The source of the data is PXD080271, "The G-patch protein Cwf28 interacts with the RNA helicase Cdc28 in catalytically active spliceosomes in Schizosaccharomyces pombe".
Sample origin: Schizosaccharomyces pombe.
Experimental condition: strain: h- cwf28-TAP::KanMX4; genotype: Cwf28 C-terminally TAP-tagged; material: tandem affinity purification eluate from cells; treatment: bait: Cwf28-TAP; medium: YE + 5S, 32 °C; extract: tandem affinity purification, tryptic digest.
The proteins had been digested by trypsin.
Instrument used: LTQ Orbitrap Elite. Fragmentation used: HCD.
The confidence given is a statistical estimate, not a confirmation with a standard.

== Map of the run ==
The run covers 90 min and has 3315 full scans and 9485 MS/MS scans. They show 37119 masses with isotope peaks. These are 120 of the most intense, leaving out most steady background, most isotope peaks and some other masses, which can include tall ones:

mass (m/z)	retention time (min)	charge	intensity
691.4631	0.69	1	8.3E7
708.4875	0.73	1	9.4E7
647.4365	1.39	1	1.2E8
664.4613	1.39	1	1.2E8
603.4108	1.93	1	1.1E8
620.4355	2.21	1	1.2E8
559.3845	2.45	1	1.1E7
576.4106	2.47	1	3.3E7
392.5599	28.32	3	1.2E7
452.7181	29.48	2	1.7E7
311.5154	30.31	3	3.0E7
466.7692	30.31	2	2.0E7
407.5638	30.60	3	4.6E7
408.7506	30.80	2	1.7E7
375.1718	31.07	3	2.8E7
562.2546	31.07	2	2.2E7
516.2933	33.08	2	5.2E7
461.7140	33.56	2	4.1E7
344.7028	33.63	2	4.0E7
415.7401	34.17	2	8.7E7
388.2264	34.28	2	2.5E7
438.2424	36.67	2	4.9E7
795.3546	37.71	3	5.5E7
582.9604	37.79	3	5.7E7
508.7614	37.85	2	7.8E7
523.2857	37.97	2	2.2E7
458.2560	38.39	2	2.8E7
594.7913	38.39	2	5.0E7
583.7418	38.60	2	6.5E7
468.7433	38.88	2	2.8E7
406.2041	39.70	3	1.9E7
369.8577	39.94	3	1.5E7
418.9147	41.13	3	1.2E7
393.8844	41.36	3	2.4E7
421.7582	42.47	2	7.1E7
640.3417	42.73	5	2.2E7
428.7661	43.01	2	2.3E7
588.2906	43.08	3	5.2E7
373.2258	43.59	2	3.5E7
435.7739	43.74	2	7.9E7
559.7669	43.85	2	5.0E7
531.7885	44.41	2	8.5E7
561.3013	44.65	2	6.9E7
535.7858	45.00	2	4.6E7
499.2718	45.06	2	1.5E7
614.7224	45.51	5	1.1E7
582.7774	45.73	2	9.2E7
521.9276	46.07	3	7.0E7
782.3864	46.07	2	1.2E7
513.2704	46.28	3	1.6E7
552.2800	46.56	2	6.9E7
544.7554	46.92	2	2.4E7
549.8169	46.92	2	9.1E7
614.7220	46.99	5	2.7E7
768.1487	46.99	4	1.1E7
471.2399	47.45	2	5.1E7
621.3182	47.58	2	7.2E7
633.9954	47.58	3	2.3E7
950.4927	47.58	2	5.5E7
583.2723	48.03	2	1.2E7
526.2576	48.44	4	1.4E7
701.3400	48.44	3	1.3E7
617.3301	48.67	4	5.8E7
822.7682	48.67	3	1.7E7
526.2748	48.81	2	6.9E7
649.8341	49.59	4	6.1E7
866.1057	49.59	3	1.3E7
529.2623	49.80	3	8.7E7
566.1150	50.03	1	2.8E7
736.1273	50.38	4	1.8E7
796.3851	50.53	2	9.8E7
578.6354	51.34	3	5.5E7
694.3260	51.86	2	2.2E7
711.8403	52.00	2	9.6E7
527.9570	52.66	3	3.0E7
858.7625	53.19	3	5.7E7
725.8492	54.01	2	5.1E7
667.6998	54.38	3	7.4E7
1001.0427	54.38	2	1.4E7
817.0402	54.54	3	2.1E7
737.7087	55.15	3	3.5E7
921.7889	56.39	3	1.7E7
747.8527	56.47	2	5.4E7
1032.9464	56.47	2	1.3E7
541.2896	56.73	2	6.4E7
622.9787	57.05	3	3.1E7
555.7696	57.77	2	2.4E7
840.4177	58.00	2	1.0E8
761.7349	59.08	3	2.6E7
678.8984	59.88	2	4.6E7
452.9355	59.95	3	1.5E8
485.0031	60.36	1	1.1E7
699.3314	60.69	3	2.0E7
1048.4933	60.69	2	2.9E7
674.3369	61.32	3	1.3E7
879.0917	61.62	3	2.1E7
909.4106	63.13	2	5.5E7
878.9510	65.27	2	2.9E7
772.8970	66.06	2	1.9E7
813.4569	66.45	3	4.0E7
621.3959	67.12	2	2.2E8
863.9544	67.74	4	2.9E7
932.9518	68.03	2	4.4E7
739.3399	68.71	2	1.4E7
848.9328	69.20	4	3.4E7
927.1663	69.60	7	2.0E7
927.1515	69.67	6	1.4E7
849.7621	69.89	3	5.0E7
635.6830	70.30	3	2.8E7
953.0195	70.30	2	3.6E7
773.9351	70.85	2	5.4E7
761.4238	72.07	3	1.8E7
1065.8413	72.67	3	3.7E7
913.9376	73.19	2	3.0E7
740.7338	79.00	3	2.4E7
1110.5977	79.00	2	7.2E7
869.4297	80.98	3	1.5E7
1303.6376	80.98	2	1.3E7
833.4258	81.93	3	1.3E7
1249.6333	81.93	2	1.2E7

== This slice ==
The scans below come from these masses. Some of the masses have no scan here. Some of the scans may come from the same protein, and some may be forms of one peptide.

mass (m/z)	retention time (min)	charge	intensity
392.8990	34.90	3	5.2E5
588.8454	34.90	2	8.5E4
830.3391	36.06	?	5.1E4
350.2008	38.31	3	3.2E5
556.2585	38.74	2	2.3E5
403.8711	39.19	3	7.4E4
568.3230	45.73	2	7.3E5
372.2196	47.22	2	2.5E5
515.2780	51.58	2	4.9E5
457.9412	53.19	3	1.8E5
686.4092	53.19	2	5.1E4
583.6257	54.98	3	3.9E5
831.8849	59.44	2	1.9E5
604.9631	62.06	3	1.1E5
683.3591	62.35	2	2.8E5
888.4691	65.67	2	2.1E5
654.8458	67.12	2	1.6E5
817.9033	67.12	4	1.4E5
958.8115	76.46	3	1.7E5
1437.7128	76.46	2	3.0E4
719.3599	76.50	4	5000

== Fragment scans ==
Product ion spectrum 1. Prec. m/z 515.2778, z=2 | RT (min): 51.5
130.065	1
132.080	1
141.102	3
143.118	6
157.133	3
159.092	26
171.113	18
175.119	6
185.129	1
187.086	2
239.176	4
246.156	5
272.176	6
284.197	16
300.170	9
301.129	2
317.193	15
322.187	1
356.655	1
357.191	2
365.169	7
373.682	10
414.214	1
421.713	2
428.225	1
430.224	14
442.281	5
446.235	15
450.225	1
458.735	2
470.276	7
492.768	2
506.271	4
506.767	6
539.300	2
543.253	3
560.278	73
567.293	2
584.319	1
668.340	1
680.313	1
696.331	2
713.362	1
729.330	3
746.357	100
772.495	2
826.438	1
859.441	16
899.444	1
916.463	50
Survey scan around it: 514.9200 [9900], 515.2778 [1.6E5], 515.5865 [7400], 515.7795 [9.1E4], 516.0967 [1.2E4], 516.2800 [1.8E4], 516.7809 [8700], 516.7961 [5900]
Assigned peaks: 175.119 [y1 +R], 246.156 [y2 +A], 317.193 [y3 +A], 446.235 [y4 +E], 560.278 [y5 +N], 746.357 [y6 +W], 373.682 [y6 2+], 859.441 [y7 +L], 430.224 [y7 2+], 916.463 [y8 +G], 458.735 [y8 2+], 171.113 [b2 +LG], 284.197 [b3 +L], 470.276 [b4 +W], 584.319 [b5 +N], 713.362 [b6 +E], 300.170 [y3-NH3], 428.225 [y4-H2O], 543.253 [y5-NH3], 729.330 [y6-NH3], 365.169 [y6-NH3 2+], 421.713 [y7-NH3 2+], 899.444 [y8-NH3], 450.225 [y8-NH3 2+], 567.293 [b5-NH3], 696.331 [b6-NH3], 143.118 [a2], 442.281 [a4], 506.271 [parent-H2O 2+], 506.767 [parent-NH3 2+], 301.129 [internal-WN], 357.191 [internal-GLW], 414.214 [internal-LWN], 159.092 [immonium W]
First choice: LGLWNEAAR
P(correct): 0.99
Source protein: Pre-mRNA-splicing factor cwf3 (cwf3, Q9P7R9)

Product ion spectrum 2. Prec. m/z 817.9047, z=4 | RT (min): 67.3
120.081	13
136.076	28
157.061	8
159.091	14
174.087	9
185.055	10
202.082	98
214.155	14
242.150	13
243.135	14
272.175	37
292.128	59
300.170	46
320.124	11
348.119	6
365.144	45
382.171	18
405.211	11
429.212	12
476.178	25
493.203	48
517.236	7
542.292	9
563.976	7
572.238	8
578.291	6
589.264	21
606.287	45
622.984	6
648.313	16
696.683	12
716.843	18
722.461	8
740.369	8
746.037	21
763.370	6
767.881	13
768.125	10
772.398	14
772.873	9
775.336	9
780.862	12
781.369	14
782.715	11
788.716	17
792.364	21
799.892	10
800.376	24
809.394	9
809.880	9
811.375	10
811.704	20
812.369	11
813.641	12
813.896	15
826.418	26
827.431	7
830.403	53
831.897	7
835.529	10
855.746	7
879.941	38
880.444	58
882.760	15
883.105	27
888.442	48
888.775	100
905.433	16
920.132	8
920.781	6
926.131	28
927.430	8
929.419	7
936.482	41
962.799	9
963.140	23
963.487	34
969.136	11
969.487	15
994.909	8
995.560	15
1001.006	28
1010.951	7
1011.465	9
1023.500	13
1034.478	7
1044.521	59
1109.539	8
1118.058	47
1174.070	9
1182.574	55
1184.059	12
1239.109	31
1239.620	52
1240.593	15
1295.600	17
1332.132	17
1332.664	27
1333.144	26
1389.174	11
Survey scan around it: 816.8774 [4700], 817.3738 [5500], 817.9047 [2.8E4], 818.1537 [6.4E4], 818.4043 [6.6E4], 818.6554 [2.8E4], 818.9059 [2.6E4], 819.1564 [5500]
Assigned peaks: 1295.600 [y11], 648.313 [y11 2+], 716.843 [y12 2+ +H], 780.862 [y13 2+ +Q], 830.403 [y14 2+ +V], 879.941 [y15 2+ +V], 936.482 [y16 2+ +L], 1001.006 [y17 2+ +E], 1044.521 [y18 2+ +S], 696.683 [y18 3+], 1118.058 [y19 2+ +F], 1182.574 [y20 2+ +E], 788.716 [y20 3+], 1239.109 [y21 2+ +L], 826.418 [y21 3+], 888.442 [y22 3+ +W], 926.131 [y23 3+ +I], 202.082 [b2 +SN], 365.144 [b3 +Y], 493.203 [b4 +Q], 606.287 [b5 +I], 792.364 [b6 +W], 1034.478 [b8 +LE], 827.431 [y7-H2O], 1109.539 [y19-NH3 2+], 1174.070 [y20-NH3 2+], 185.055 [b2-NH3], 348.119 [b3-NH3], 476.178 [b4-NH3], 589.264 [b5-NH3], 775.336 [b6-NH3], 174.087 [a2], 578.291 [a5], 813.641 [parent-NH3 4+], 214.155 [internal-QI-CO], 242.150 [internal-QI], 243.135 [internal-LE], 272.175 [internal-IW-CO], 292.128 [internal-YQ], 300.170 [internal-IW], 405.211 [internal-YQI], 429.212 [internal-WLE], 120.081 [immonium F], 136.076 [immonium Y], 159.091 [immonium W], 781.369 [y13 2+ iso1], 813.896 [parent-NH3 4+ iso1], 880.444 [y15 2+ iso1], 888.775 [y22 3+ iso1], 1239.620 [y21 2+ iso1]
First choice: SNYQIWLEFSELVVQHPDHTQNIDVEK
P(correct): 0.99
Source protein: Pre-mRNA-splicing factor cwf3 (cwf3, Q9P7R9)

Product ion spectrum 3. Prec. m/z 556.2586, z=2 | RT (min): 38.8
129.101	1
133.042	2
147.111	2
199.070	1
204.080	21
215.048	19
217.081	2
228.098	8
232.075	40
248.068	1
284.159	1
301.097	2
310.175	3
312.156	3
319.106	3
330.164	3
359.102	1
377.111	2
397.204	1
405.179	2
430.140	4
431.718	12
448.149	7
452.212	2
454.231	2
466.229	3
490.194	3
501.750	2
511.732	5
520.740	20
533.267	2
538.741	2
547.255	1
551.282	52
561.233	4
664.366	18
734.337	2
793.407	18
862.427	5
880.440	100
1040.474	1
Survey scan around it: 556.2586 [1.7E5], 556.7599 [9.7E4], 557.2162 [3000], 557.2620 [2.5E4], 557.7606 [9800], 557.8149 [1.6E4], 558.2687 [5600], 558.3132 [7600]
Assigned peaks: 147.111 [y1 +K], 310.175 [y2 +Y], 397.204 [y3 +S], 454.231 [y4 +G], 551.282 [y5 +P], 664.366 [y6 +L], 793.407 [y7 +E], 880.440 [y8 +S], 1040.474 [y9 +C[+57.0215]], 520.740 [y9 2+], 232.075 [b2 +AC[+57.0215]], 319.106 [b3 +S], 448.149 [b4 +E], 561.233 [b5 +L], 129.101 [y1-H2O], 533.267 [y5-H2O], 862.427 [y8-H2O], 431.718 [y8-H2O 2+], 511.732 [y9-H2O 2+], 301.097 [b3-H2O], 430.140 [b4-H2O], 204.080 [a2], 547.255 [parent-H2O 2+], 199.070 [internal-SE-H2O], 217.081 [internal-SE], 248.068 [internal-C[+57.0215]S], 312.156 [internal-SEL-H2O], 330.164 [internal-SEL], 359.102 [internal-C[+57.0215]SE-H2O], 377.111 [internal-C[+57.0215]SE], 405.179 [internal-PGSY], 490.194 [internal-C[+57.0215]SEL], 133.042 [immonium C(cam)]
First choice: AC[+57.0215]SELPGSYK
P(correct): 0.99
Source protein: Pre-mRNA-splicing factor cwf3 (cwf3, Q9P7R9)

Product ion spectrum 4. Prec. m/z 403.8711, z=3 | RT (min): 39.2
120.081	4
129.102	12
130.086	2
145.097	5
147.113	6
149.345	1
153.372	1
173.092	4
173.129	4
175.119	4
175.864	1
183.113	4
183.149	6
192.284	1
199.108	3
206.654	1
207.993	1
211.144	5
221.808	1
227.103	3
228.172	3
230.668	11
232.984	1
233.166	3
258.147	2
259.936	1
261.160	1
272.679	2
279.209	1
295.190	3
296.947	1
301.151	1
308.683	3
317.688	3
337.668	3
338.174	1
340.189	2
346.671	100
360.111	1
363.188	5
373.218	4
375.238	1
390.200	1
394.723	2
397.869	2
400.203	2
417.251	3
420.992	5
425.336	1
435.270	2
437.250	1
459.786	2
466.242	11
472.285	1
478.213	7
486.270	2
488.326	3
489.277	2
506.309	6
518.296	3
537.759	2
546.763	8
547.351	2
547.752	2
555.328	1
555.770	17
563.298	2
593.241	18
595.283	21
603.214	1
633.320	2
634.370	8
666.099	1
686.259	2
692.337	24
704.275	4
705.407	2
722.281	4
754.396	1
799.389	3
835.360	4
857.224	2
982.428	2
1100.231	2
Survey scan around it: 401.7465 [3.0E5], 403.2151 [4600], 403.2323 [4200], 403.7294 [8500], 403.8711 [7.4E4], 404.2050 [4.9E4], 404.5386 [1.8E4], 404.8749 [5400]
Assigned peaks: 147.113 [y1 +K], 363.188 [y3 +SE], 478.213 [y4 +D], 593.241 [y5 +D], 722.281 [y6 +E], 835.360 [y7 +L], 982.428 [y8 +F], 555.770 [y9 2+ +K], 228.172 [b2 +VK], 375.238 [b3 +F], 488.326 [b4 +L], 129.102 [y1-H2O], 130.086 [y1-NH3], 258.147 [y2-H2O], 173.092 [y3-H2O 2+], 704.275 [y6-H2O], 546.763 [y9-H2O 2+], 211.144 [b2-NH3], 397.869 [parent-H2O 3+], 390.200 [internal-FLE], 518.296 [internal-KFLE], 120.081 [immonium F]
First choice: VKFLEDDSEK
P(correct): 0.99
Source protein: Pre-mRNA-splicing factor cwf3 (cwf3, Q9P7R9)
Likely co-fragmented peptide: TAQAFIR (2+), giving 175.119 [y1], 301.151 [b3], 435.270 [y3], 506.309 [y4], 634.370 [y5], 705.407 [y6]

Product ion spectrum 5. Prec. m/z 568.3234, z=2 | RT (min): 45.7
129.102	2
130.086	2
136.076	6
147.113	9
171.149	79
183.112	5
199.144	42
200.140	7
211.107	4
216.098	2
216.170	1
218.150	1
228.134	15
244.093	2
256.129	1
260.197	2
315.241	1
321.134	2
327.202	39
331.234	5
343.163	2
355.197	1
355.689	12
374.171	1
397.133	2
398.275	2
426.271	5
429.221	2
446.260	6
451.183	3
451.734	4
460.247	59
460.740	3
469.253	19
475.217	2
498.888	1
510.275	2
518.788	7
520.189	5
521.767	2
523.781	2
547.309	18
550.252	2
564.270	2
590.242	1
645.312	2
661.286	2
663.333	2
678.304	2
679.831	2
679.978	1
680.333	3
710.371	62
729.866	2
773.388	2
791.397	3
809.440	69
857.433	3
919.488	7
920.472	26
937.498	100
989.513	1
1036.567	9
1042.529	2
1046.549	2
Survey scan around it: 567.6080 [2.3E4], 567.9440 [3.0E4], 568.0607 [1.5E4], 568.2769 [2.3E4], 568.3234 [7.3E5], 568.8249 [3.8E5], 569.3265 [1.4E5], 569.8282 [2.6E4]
Assigned peaks: 147.113 [y1 +K], 260.197 [y2 +I], 331.234 [y3 +A], 446.260 [y4 +D], 547.309 [y5 +T], 710.371 [y6 +Y], 355.689 [y6 2+], 809.440 [y7 +V], 937.498 [y8 +Q], 469.253 [y8 2+], 1036.567 [y9 +V], 518.788 [y9 2+], 199.144 [b2 +VV], 327.202 [b3 +Q], 426.271 [b4 +V], 129.102 [y1-H2O], 130.086 [y1-NH3], 919.488 [y8-H2O], 920.472 [y8-NH3], 460.247 [y8-H2O 2+], 460.740 [y8-NH3 2+], 510.275 [y9-NH3 2+], 171.149 [a2], 398.275 [a4], 200.140 [internal-VQ-CO], 228.134 [internal-VQ], 451.183 [internal-YTDA], 136.076 [immonium Y]
First choice: VVQVYTDAIK
P(correct): 0.99
Source protein: Pre-mRNA-splicing factor cwf3 (cwf3, Q9P7R9)

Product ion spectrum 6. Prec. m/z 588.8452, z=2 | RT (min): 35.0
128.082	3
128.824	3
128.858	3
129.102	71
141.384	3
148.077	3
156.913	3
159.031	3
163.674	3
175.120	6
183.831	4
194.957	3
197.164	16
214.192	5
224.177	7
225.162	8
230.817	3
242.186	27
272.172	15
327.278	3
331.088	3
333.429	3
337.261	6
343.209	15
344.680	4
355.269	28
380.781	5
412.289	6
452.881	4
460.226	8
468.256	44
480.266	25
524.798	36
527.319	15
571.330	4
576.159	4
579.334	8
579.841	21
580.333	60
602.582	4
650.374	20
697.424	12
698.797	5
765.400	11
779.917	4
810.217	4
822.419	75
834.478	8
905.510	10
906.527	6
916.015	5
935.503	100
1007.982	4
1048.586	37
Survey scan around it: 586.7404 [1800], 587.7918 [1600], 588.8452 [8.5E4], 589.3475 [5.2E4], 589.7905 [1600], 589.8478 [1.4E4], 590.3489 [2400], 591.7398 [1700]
Assigned peaks: 175.120 [y1 +R], 272.172 [y2 +P], 343.209 [y3 +A], 480.266 [y4 +H], 579.334 [y5 +V], 650.374 [y6 +A], 765.400 [y7 +D], 822.419 [y8 +G], 935.503 [y9 +I], 468.256 [y9 2+], 1048.586 [y10 +L], 524.798 [y10 2+], 242.186 [b2 +KL], 355.269 [b3 +I], 412.289 [b4 +G], 527.319 [b5 +D], 697.424 [b7 +AV], 834.478 [b8 +H], 905.510 [b9 +A], 224.177 [b2-H2O], 225.162 [b2-NH3], 337.261 [b3-H2O], 214.192 [a2], 327.278 [a3], 579.841 [parent-H2O 2+], 580.333 [parent-NH3 2+]
First choice: KLIGDAVHAPR
P(correct): 0.99
Source protein: Pre-mRNA-splicing factor cwf3 (cwf3, Q9P7R9)

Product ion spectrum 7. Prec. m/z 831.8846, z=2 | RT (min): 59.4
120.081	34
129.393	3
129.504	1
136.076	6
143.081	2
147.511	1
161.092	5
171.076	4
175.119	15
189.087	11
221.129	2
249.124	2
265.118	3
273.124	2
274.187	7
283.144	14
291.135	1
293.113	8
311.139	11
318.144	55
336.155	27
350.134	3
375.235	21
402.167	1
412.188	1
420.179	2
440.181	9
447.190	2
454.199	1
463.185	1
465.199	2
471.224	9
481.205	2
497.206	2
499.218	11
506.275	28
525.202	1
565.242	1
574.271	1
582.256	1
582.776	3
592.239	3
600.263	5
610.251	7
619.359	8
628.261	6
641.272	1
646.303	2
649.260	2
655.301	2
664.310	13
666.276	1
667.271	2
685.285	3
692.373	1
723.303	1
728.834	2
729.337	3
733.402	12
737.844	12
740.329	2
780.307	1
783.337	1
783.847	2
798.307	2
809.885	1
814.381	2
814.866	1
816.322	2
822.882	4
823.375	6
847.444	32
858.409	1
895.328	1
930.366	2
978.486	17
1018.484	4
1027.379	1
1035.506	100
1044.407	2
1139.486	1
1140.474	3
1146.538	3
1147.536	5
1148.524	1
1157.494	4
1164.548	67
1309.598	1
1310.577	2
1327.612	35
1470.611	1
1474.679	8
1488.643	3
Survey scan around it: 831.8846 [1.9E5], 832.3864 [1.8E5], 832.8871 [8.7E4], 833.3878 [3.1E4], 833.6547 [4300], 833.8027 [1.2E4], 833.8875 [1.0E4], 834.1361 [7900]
Assigned peaks: 175.119 [y1 +R], 274.187 [y2 +V], 375.235 [y3 +T], 506.275 [y4 +M], 619.359 [y5 +I], 733.402 [y6 +N], 847.444 [y7 +N], 978.486 [y8 +M], 1035.506 [y9 +G], 1164.548 [y10 +E], 582.776 [y10 2+], 1327.612 [y11 +Y], 664.310 [y11 2+], 1474.679 [y12 +F], 737.844 [y12 2+], 189.087 [b2 +ST], 336.155 [b3 +F], 499.218 [b4 +Y], 628.261 [b5 +E], 685.285 [b6 +G], 816.322 [b7 +M], 930.366 [b8 +N], 1044.407 [b9 +N], 1157.494 [b10 +I], 1488.643 [b13 +MTV], 1018.484 [y9-NH3], 1146.538 [y10-H2O], 574.271 [y10-NH3 2+], 1309.598 [y11-H2O], 1310.577 [y11-NH3], 655.301 [y11-H2O 2+], 728.834 [y12-H2O 2+], 729.337 [y12-NH3 2+], 171.076 [b2-H2O], 318.144 [b3-H2O], 481.205 [b4-H2O], 610.251 [b5-H2O], 667.271 [b6-H2O], 798.307 [b7-H2O], 1027.379 [b9-NH3], 1139.486 [b10-H2O], 1140.474 [b10-NH3], 161.092 [a2], 471.224 [a4], 600.263 [a5], 822.882 [parent-H2O 2+], 823.375 [parent-NH3 2+], 221.129 [internal-TF-CO], 249.124 [internal-TF], 265.118 [internal-YE-CO], 283.144 [internal-FY-CO], 293.113 [internal-YE], 311.139 [internal-FY], 350.134 [internal-YEG], 412.188 [internal-TFY], 440.181 [internal-FYE], 497.206 [internal-FYEG], 120.081 [immonium F], 136.076 [immonium Y], 1147.536 [y10-H2O iso1]
First choice: STFYEGMNNIMTVR
P(correct): 0.99
Source protein: Pre-mRNA-splicing factor cwf3 (cwf3, Q9P7R9)

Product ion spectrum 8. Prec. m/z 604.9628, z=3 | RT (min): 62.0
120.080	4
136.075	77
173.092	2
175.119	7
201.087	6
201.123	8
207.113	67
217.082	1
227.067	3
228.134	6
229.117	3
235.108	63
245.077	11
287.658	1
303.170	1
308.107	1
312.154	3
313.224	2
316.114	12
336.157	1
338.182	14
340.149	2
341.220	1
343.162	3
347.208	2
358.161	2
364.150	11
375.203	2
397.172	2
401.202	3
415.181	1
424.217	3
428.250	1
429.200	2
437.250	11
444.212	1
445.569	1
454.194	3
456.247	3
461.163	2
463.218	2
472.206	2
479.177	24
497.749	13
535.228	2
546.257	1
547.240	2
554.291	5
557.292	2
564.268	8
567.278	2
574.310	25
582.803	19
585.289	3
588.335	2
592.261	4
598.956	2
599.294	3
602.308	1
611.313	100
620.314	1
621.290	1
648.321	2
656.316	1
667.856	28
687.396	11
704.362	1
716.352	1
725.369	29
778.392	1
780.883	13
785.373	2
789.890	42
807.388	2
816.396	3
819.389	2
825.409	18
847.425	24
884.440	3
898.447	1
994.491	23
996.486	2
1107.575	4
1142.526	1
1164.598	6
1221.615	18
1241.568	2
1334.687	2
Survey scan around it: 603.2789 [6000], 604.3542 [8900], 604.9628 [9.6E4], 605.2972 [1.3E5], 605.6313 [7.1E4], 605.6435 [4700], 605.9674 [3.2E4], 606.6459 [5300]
Assigned peaks: 175.119 [y1 +R], 338.182 [y2 +Y], 437.250 [y3 +V], 574.310 [y4 +H], 287.658 [y4 2+], 687.396 [y5 +I], 847.425 [y6 +C[+57.0215]], 424.217 [y6 2+], 994.491 [y7 +F], 497.749 [y7 2+], 1107.575 [y8 +L], 554.291 [y8 2+], 1164.598 [y9 +G], 582.803 [y9 2+], 1221.615 [y10 +G], 611.313 [y10 2+], 667.856 [y11 2+ +I], 725.369 [y12 2+ +D], 789.890 [y13 2+ +E], 825.409 [y14 2+ +A], 235.108 [b2 +YA], 364.150 [b3 +E], 479.177 [b4 +D], 592.261 [b5 +I], 819.389 [b8 +GGL], 780.883 [y13-H2O 2+], 816.396 [y14-H2O 2+], 461.163 [b4-H2O], 207.113 [a2], 336.157 [a3], 564.268 [a5], 598.956 [parent-H2O 3+], 173.092 [internal-AE-CO], 201.087 [internal-AE], 201.123 [internal-DI-CO], 217.082 [internal-ED-CO], 227.067 [internal-ED-H2O], 228.134 [internal-IGG], 229.117 [internal-DI], 245.077 [internal-ED], 308.107 [internal-FC[+57.0215]], 316.114 [internal-AED], 340.149 [internal-EDI-H2O], 341.220 [internal-IGGL], 343.162 [internal-DIGG], 358.161 [internal-EDI], 375.203 [internal-GGLF], 415.181 [internal-EDIG], 429.200 [internal-AEDI], 120.080 [immonium F], 136.075 [immonium Y], 599.294 [parent-H2O 3+ iso1]
First choice: YAEDIGGLFC[+57.0215]IHVYR
P(correct): 0.99
Source protein: Pre-mRNA-splicing factor cwf3 (cwf3, Q9P7R9)

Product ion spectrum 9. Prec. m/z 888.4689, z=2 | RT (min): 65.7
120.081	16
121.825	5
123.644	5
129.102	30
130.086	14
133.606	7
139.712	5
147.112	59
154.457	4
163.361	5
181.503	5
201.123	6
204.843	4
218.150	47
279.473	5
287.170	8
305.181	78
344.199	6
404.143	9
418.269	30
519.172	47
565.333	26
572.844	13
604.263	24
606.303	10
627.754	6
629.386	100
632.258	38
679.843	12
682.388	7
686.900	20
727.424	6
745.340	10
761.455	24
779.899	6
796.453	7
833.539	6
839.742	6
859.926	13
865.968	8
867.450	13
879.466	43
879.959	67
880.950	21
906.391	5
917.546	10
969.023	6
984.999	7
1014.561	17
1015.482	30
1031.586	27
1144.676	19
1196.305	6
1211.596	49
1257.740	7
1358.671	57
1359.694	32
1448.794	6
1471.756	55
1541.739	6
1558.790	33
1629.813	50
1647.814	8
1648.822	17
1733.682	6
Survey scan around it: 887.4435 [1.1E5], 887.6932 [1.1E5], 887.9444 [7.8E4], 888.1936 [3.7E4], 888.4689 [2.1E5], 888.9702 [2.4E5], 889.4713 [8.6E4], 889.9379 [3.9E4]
Assigned peaks: 147.112 [y1 +K], 218.150 [y2 +A], 305.181 [y3 +S], 418.269 [y4 +L], 565.333 [y5 +F], 761.455 [y7 +PV], 917.546 [y8 +R], 1031.586 [y9 +N], 1144.676 [y10 +L], 572.844 [y10 2+], 629.386 [y11 2+ +I], 686.900 [y12 2+ +D], 404.143 [b3 +[-17.0265]-QYE], 519.172 [b4 +D], 632.258 [b5 +I], 745.340 [b6 +L], 1015.482 [b8 +NR], 1211.596 [b10 +PV], 606.303 [b10 2+], 1358.671 [b11 +F], 679.843 [b11 2+], 1471.756 [b12 +L], 1558.790 [b13 +S], 779.899 [b13 2+], 1629.813 [b14 +A], 129.102 [y1-H2O], 130.086 [y1-NH3], 201.123 [y2-NH3], 287.170 [y3-H2O], 1014.561 [y9-NH3], 604.263 [a5], 879.466 [parent-H2O 2+], 879.959 [parent-NH3 2+], 344.199 [internal-PVF], 120.081 [immonium F]
First choice: [-17.0265]-QYEDILNRPVFLSAK
P(correct): 0.99
Source protein: Pre-mRNA-splicing factor cwf3 (cwf3, Q9P7R9)

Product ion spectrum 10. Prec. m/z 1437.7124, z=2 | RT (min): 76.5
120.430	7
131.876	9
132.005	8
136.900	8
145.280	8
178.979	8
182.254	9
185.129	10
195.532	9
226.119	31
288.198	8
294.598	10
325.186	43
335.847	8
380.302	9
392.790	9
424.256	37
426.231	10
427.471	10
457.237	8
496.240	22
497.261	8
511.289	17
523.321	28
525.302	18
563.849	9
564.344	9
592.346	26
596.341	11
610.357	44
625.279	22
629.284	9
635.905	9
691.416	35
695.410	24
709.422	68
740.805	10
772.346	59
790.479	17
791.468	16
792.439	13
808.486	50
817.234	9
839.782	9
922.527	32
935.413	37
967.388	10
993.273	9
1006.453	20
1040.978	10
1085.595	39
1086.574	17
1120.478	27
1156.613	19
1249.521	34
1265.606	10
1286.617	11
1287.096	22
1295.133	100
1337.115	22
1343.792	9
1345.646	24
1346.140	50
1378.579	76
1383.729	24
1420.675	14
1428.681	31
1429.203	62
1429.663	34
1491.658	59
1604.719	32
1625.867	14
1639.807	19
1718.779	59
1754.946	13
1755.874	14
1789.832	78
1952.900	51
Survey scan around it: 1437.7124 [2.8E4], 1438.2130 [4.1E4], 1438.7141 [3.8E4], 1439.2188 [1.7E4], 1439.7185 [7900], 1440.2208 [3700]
Assigned peaks: 496.240 [y4], 625.279 [y5 +E], 772.346 [y6 +F], 935.413 [y7 +Y], 1006.453 [y8 +A], 1120.478 [y9 +N], 1249.521 [y10 +E], 1378.579 [y11 +E], 1491.658 [y12 +L], 1604.719 [y13 +L], 1718.779 [y14 +N], 1789.832 [y15 +A], 1952.900 [y16 +Y], 1295.133 [y22 2+], 1345.646 [y23 2+ +T], 185.129 [b2 +IA], 511.289 [b5 +TPQ], 610.357 [b6 +V], 709.422 [b7 +V], 808.486 [b8 +V], 922.527 [b9 +N], 1085.595 [b10 +Y], 1625.867 [b15], 1754.946 [b16 +E], 1286.617 [y22-NH3 2+], 1337.115 [y23-NH3 2+], 592.346 [b6-H2O], 691.416 [b7-H2O], 790.479 [b8-H2O], 791.468 [b8-NH3], 1428.681 [parent-H2O 2+], 1429.203 [parent-NH3 2+], 226.119 [internal-PQ], 325.186 [internal-PQV], 424.256 [internal-PQVV], 426.231 [internal-TPQV], 523.321 [internal-PQVVV], 1346.140 [y23 2+ iso1]
First choice: IATPQVVVNYANLLEENAYFEDSFK
P(correct): 0.99
Source protein: Pre-mRNA-splicing factor cwf3 (cwf3, Q9P7R9)

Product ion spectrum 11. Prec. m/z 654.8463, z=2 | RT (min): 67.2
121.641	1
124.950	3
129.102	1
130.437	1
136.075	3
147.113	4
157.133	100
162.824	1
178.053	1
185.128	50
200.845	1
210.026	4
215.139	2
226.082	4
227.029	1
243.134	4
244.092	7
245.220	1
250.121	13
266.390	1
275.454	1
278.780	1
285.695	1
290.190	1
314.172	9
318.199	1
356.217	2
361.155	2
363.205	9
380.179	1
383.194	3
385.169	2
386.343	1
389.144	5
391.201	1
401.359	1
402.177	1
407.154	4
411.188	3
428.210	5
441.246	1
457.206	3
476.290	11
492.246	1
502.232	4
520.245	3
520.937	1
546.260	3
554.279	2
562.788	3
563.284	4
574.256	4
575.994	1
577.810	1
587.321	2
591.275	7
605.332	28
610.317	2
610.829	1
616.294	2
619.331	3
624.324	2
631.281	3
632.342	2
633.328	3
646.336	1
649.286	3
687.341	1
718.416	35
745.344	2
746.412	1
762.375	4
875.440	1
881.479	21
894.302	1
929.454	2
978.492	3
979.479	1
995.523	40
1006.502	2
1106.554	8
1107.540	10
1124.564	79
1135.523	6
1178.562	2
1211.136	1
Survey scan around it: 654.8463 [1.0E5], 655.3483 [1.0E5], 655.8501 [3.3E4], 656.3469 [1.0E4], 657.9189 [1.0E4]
Assigned peaks: 147.113 [y1 +K], 250.121 [y2 +C], 363.205 [y3 +L], 476.290 [y4 +I], 605.332 [y5 +E], 718.416 [y6 +I], 881.479 [y7 +Y], 441.246 [y7 2+], 995.523 [y8 +N], 1124.564 [y9 +E], 562.788 [y9 2+], 619.331 [y10 2+ +I], 185.128 [b2 +AI], 314.172 [b3 +E], 428.210 [b4 +N], 591.275 [b5 +Y], 129.102 [y1-H2O], 587.321 [y5-H2O], 978.492 [y8-NH3], 1106.554 [y9-H2O], 1107.540 [y9-NH3], 554.279 [y9-NH3 2+], 610.317 [y10-H2O 2+], 411.188 [b4-NH3], 574.256 [b5-NH3], 687.341 [b6-NH3], 929.454 [b8-NH3], 157.133 [a2], 563.284 [a5], 646.336 [parent-NH3 2+], 215.139 [internal-IE-CO], 226.082 [internal-EN-H2O], 243.134 [internal-IE], 244.092 [internal-EN], 356.217 [internal-IEI], 389.144 [internal-ENY-H2O], 391.201 [internal-NYI], 407.154 [internal-ENY], 136.075 [immonium Y]
First choice: AIENYIEILCK
P(correct): 0.99
Source protein: Pre-mRNA-splicing factor cwf3 (cwf3, Q9P7R9)

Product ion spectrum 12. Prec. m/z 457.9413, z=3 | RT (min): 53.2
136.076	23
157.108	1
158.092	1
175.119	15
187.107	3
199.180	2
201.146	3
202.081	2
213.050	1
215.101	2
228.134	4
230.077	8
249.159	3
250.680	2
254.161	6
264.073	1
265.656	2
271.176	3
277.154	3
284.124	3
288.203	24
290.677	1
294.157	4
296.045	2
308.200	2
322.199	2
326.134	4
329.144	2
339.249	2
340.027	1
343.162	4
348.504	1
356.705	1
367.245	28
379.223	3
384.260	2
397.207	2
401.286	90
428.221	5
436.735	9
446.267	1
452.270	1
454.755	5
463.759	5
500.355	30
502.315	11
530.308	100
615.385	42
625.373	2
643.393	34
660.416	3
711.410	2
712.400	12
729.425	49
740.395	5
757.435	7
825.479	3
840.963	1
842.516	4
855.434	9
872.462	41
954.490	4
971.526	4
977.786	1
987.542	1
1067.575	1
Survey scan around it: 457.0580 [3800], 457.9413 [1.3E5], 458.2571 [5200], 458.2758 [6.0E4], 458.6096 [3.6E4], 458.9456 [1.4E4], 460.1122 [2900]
Assigned peaks: 175.119 [y1 +R], 288.203 [y2 +L], 401.286 [y3 +L], 201.146 [y3 2+], 500.355 [y4 +V], 250.680 [y4 2+], 615.385 [y5 +D], 729.425 [y6 +N], 842.516 [y7 +I], 254.161 [b2 +RP], 367.245 [b3 +L], 530.308 [b4 +Y], 265.656 [b4 2+], 643.393 [b5 +I], 322.199 [b5 2+], 757.435 [b6 +N], 379.223 [b6 2+], 872.462 [b7 +D], 436.735 [b7 2+], 971.526 [b8 +V], 157.108 [y1-H2O], 158.092 [y1-NH3], 271.176 [y2-NH3], 384.260 [y3-NH3], 711.410 [y6-H2O], 712.400 [y6-NH3], 356.705 [y6-NH3 2+], 825.479 [y7-NH3], 855.434 [b7-NH3], 428.221 [b7-NH3 2+], 339.249 [a3], 502.315 [a4], 452.270 [parent-NH3 3+], 187.107 [internal-DV-CO], 202.081 [internal-ND-CO], 215.101 [internal-DV], 228.134 [internal-IN], 230.077 [internal-ND], 249.159 [internal-LY-CO], 277.154 [internal-LY], 329.144 [internal-NDV], 343.162 [internal-IND], 136.076 [immonium Y]
First choice: RPLYINDVLLR
P(correct): 0.99
Source protein: Pre-mRNA-splicing factor cwf3 (cwf3, Q9P7R9)

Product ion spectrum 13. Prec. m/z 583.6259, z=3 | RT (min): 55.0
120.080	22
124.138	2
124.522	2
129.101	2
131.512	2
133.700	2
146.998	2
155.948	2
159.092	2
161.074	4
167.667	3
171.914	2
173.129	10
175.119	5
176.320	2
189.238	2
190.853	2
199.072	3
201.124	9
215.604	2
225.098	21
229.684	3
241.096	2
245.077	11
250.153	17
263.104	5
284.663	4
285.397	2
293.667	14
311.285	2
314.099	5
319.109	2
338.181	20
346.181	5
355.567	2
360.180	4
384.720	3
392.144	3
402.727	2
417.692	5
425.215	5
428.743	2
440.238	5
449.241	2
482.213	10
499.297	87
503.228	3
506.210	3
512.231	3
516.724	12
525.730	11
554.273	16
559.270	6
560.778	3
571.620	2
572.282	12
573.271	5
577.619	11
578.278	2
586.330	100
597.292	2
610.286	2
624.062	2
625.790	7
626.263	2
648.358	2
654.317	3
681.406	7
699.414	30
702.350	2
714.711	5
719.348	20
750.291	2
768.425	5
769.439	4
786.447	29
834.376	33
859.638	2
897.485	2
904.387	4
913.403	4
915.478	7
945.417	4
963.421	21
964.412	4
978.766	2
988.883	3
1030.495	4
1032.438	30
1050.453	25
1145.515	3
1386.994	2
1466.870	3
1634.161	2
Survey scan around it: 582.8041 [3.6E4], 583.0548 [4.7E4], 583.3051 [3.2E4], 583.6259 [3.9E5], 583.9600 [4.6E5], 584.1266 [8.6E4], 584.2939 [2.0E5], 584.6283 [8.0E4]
Assigned peaks: 175.119 [y1 +R], 499.297 [y4 +PQV], 250.153 [y4 2+], 586.330 [y5 +S], 293.667 [y5 2+], 699.414 [y6 +L], 786.447 [y7 +S], 225.098 [b2 +SH], 338.181 [b3 +I], 425.215 [b4 +S], 572.282 [b5 +F], 719.348 [b6 +F], 360.180 [b6 2+], 834.376 [b7 +D], 417.692 [b7 2+], 963.421 [b8 +E], 482.213 [b8 2+], 1050.453 [b9 +S], 525.730 [b9 2+], 625.790 [b11 2+ +LS], 284.663 [y5-H2O 2+], 681.406 [y6-H2O], 384.720 [y7-H2O 2+], 897.485 [y8-H2O], 449.241 [y8-H2O 2+], 654.317 [y11-NH3 2+], 554.273 [b5-H2O], 945.417 [b8-H2O], 1032.438 [b9-H2O], 516.724 [b9-H2O 2+], 1145.515 [b10-H2O], 573.271 [b10-H2O 2+], 577.619 [parent-H2O 3+], 173.129 [internal-IS-CO], 201.124 [internal-IS], 245.077 [internal-DE], 263.104 [internal-FD], 392.144 [internal-FDE], 120.080 [immonium F]
First choice: SHISFFDESLSPQVR
P(correct): 0.99
Source protein: Pre-mRNA-splicing factor cwf3 (cwf3, Q9P7R9)

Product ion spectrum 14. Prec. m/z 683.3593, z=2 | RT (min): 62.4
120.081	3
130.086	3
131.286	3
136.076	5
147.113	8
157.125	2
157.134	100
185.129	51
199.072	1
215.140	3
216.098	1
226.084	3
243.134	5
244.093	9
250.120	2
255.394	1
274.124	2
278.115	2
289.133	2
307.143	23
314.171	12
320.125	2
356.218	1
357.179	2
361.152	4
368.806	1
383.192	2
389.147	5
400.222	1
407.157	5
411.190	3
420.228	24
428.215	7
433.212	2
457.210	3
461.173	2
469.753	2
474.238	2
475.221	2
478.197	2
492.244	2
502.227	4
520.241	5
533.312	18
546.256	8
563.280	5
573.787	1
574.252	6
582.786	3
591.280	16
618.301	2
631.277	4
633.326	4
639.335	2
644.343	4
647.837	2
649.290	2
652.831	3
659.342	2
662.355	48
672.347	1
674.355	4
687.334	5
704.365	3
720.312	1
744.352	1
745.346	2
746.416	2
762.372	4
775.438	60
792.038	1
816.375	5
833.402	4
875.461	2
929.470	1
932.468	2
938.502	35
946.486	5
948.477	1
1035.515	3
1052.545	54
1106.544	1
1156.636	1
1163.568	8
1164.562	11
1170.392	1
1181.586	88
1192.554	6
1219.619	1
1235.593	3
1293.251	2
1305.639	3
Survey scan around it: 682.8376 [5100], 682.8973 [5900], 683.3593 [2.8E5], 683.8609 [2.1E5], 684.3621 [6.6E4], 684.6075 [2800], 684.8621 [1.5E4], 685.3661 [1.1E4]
Compared with scan 11, this peptide measures about 57.03 Da heavier. Recurring here: scan 11's b2, b3, b4, b5 and y1. Moved by the same mass: that scan's y2 to 307.143, y3 to 420.228, y4 to 533.312, y5 to 662.355, y6 to 775.438.
Assigned peaks: 147.113 [y1 +K], 307.143 [y2 +C[+57.0215]], 420.228 [y3 +L], 533.312 [y4 +I], 662.355 [y5 +E], 775.438 [y6 +I], 938.502 [y7 +Y], 469.753 [y7 2+], 1052.545 [y8 +N], 1181.586 [y9 +E], 647.837 [y10 2+ +I], 185.129 [b2 +AI], 314.171 [b3 +E], 428.215 [b4 +N], 591.280 [b5 +Y], 704.365 [b6 +I], 833.402 [b7 +E], 946.486 [b8 +I], 130.086 [y1-NH3], 289.133 [y2-H2O], 644.343 [y5-H2O], 1035.515 [y8-NH3], 1163.568 [y9-H2O], 1164.562 [y9-NH3], 582.786 [y9-NH3 2+], 411.190 [b4-NH3], 574.252 [b5-NH3], 687.334 [b6-NH3], 816.375 [b7-NH3], 929.470 [b8-NH3], 157.134 [a2], 400.222 [a4], 563.280 [a5], 674.355 [parent-H2O 2+], 215.140 [internal-IE-CO], 216.098 [internal-EN-CO], 226.084 [internal-EN-H2O], 243.134 [internal-IE], 244.093 [internal-EN], 250.120 [internal-NY-CO], 274.124 [internal-LC[+57.0215]], 278.115 [internal-NY], 356.218 [internal-IEI], 357.179 [internal-IEN], 389.147 [internal-ENY-H2O], 407.157 [internal-ENY], 520.241 [internal-IENY], 136.076 [immonium Y]
First choice: AIENYIEILC[+57.0215]K
P(correct): 0.99
Source protein: Pre-mRNA-splicing factor cwf3 (cwf3, Q9P7R9)

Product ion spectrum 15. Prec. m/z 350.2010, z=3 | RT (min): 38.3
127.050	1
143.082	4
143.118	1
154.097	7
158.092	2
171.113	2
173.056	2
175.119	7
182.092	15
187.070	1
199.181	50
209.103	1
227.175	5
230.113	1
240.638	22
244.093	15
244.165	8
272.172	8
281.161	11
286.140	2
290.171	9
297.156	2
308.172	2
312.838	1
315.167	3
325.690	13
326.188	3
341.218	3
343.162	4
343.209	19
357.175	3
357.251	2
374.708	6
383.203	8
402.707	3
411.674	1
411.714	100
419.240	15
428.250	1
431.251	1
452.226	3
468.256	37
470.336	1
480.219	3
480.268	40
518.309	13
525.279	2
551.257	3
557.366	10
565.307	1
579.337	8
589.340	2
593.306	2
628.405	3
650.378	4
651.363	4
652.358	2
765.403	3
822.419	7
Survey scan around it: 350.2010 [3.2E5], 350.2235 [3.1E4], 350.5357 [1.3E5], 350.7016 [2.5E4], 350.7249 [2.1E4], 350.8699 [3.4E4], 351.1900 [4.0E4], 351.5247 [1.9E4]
Relative to scan 6, the neutral mass is about 128.09 Da lighter. The peaks in common include that scan's y2, y3, y4, y5, y6, y7, y8 and y9 2+. Shifted by that mass: scan 6's b3 to 227.175 (b2 here).
Assigned peaks: 175.119 [y1 +R], 272.172 [y2 +P], 343.209 [y3 +A], 480.268 [y4 +H], 240.638 [y4 2+], 579.337 [y5 +V], 290.171 [y5 2+], 650.378 [y6 +A], 325.690 [y6 2+], 765.403 [y7 +D], 383.203 [y7 2+], 822.419 [y8 +G], 411.714 [y8 2+], 468.256 [y9 2+ +I], 227.175 [b2 +LI], 158.092 [y1-NH3], 402.707 [y8-H2O 2+], 199.181 [a2], 143.118 [internal-IG-CO], 171.113 [internal-IG], 173.056 [internal-GD], 187.070 [internal-DA], 209.103 [internal-HA], 244.093 [internal-GDA], 286.140 [internal-IGD], 308.172 [internal-AVH], 343.162 [internal-GDAV], 357.175 [internal-IGDA]
First choice: LIGDAVHAPR
P(correct): 0.99
Source protein: Pre-mRNA-splicing factor cwf3 (cwf3, Q9P7R9)

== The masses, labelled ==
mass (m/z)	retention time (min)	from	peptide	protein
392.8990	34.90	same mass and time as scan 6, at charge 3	KLIGDAVHAPR	cwf3
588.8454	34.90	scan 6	KLIGDAVHAPR	cwf3
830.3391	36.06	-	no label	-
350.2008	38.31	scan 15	LIGDAVHAPR	cwf3
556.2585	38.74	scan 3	AC[+57.0215]SELPGSYK	cwf3
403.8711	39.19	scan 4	VKFLEDDSEK	cwf3
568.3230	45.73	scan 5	VVQVYTDAIK	cwf3
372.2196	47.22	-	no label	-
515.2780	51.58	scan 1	LGLWNEAAR	cwf3
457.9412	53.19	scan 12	RPLYINDVLLR	cwf3
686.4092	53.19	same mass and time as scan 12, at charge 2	RPLYINDVLLR	cwf3
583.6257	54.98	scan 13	SHISFFDESLSPQVR	cwf3
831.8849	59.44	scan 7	STFYEGMNNIMTVR	cwf3
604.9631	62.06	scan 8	YAEDIGGLFC[+57.0215]IHVYR	cwf3
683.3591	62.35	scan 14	AIENYIEILC[+57.0215]K	cwf3
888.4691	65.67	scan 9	[-17.0265]-QYEDILNRPVFLSAK	cwf3
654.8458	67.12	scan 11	AIENYIEILCK	cwf3
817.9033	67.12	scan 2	SNYQIWLEFSELVVQHPDHTQNIDVEK	cwf3
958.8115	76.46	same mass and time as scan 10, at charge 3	IATPQVVVNYANLLEENAYFEDSFK	cwf3
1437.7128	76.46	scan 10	IATPQVVVNYANLLEENAYFEDSFK	cwf3
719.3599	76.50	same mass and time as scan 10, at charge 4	IATPQVVVNYANLLEENAYFEDSFK	cwf3

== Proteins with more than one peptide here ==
- Scans 1, 2, 3, 4, 5, 6, 7, 8, 9, 10, 11, 12, 13, 14 and 15: 14 peptides of Pre-mRNA-splicing factor cwf3 (cwf3, Q9P7R9). These scans cover residues 57-66, 154-168, 177-211, 214-240, 275-288, 336-346, 359-378, 449-459, 461-475 and 511-535 of its 790 residues.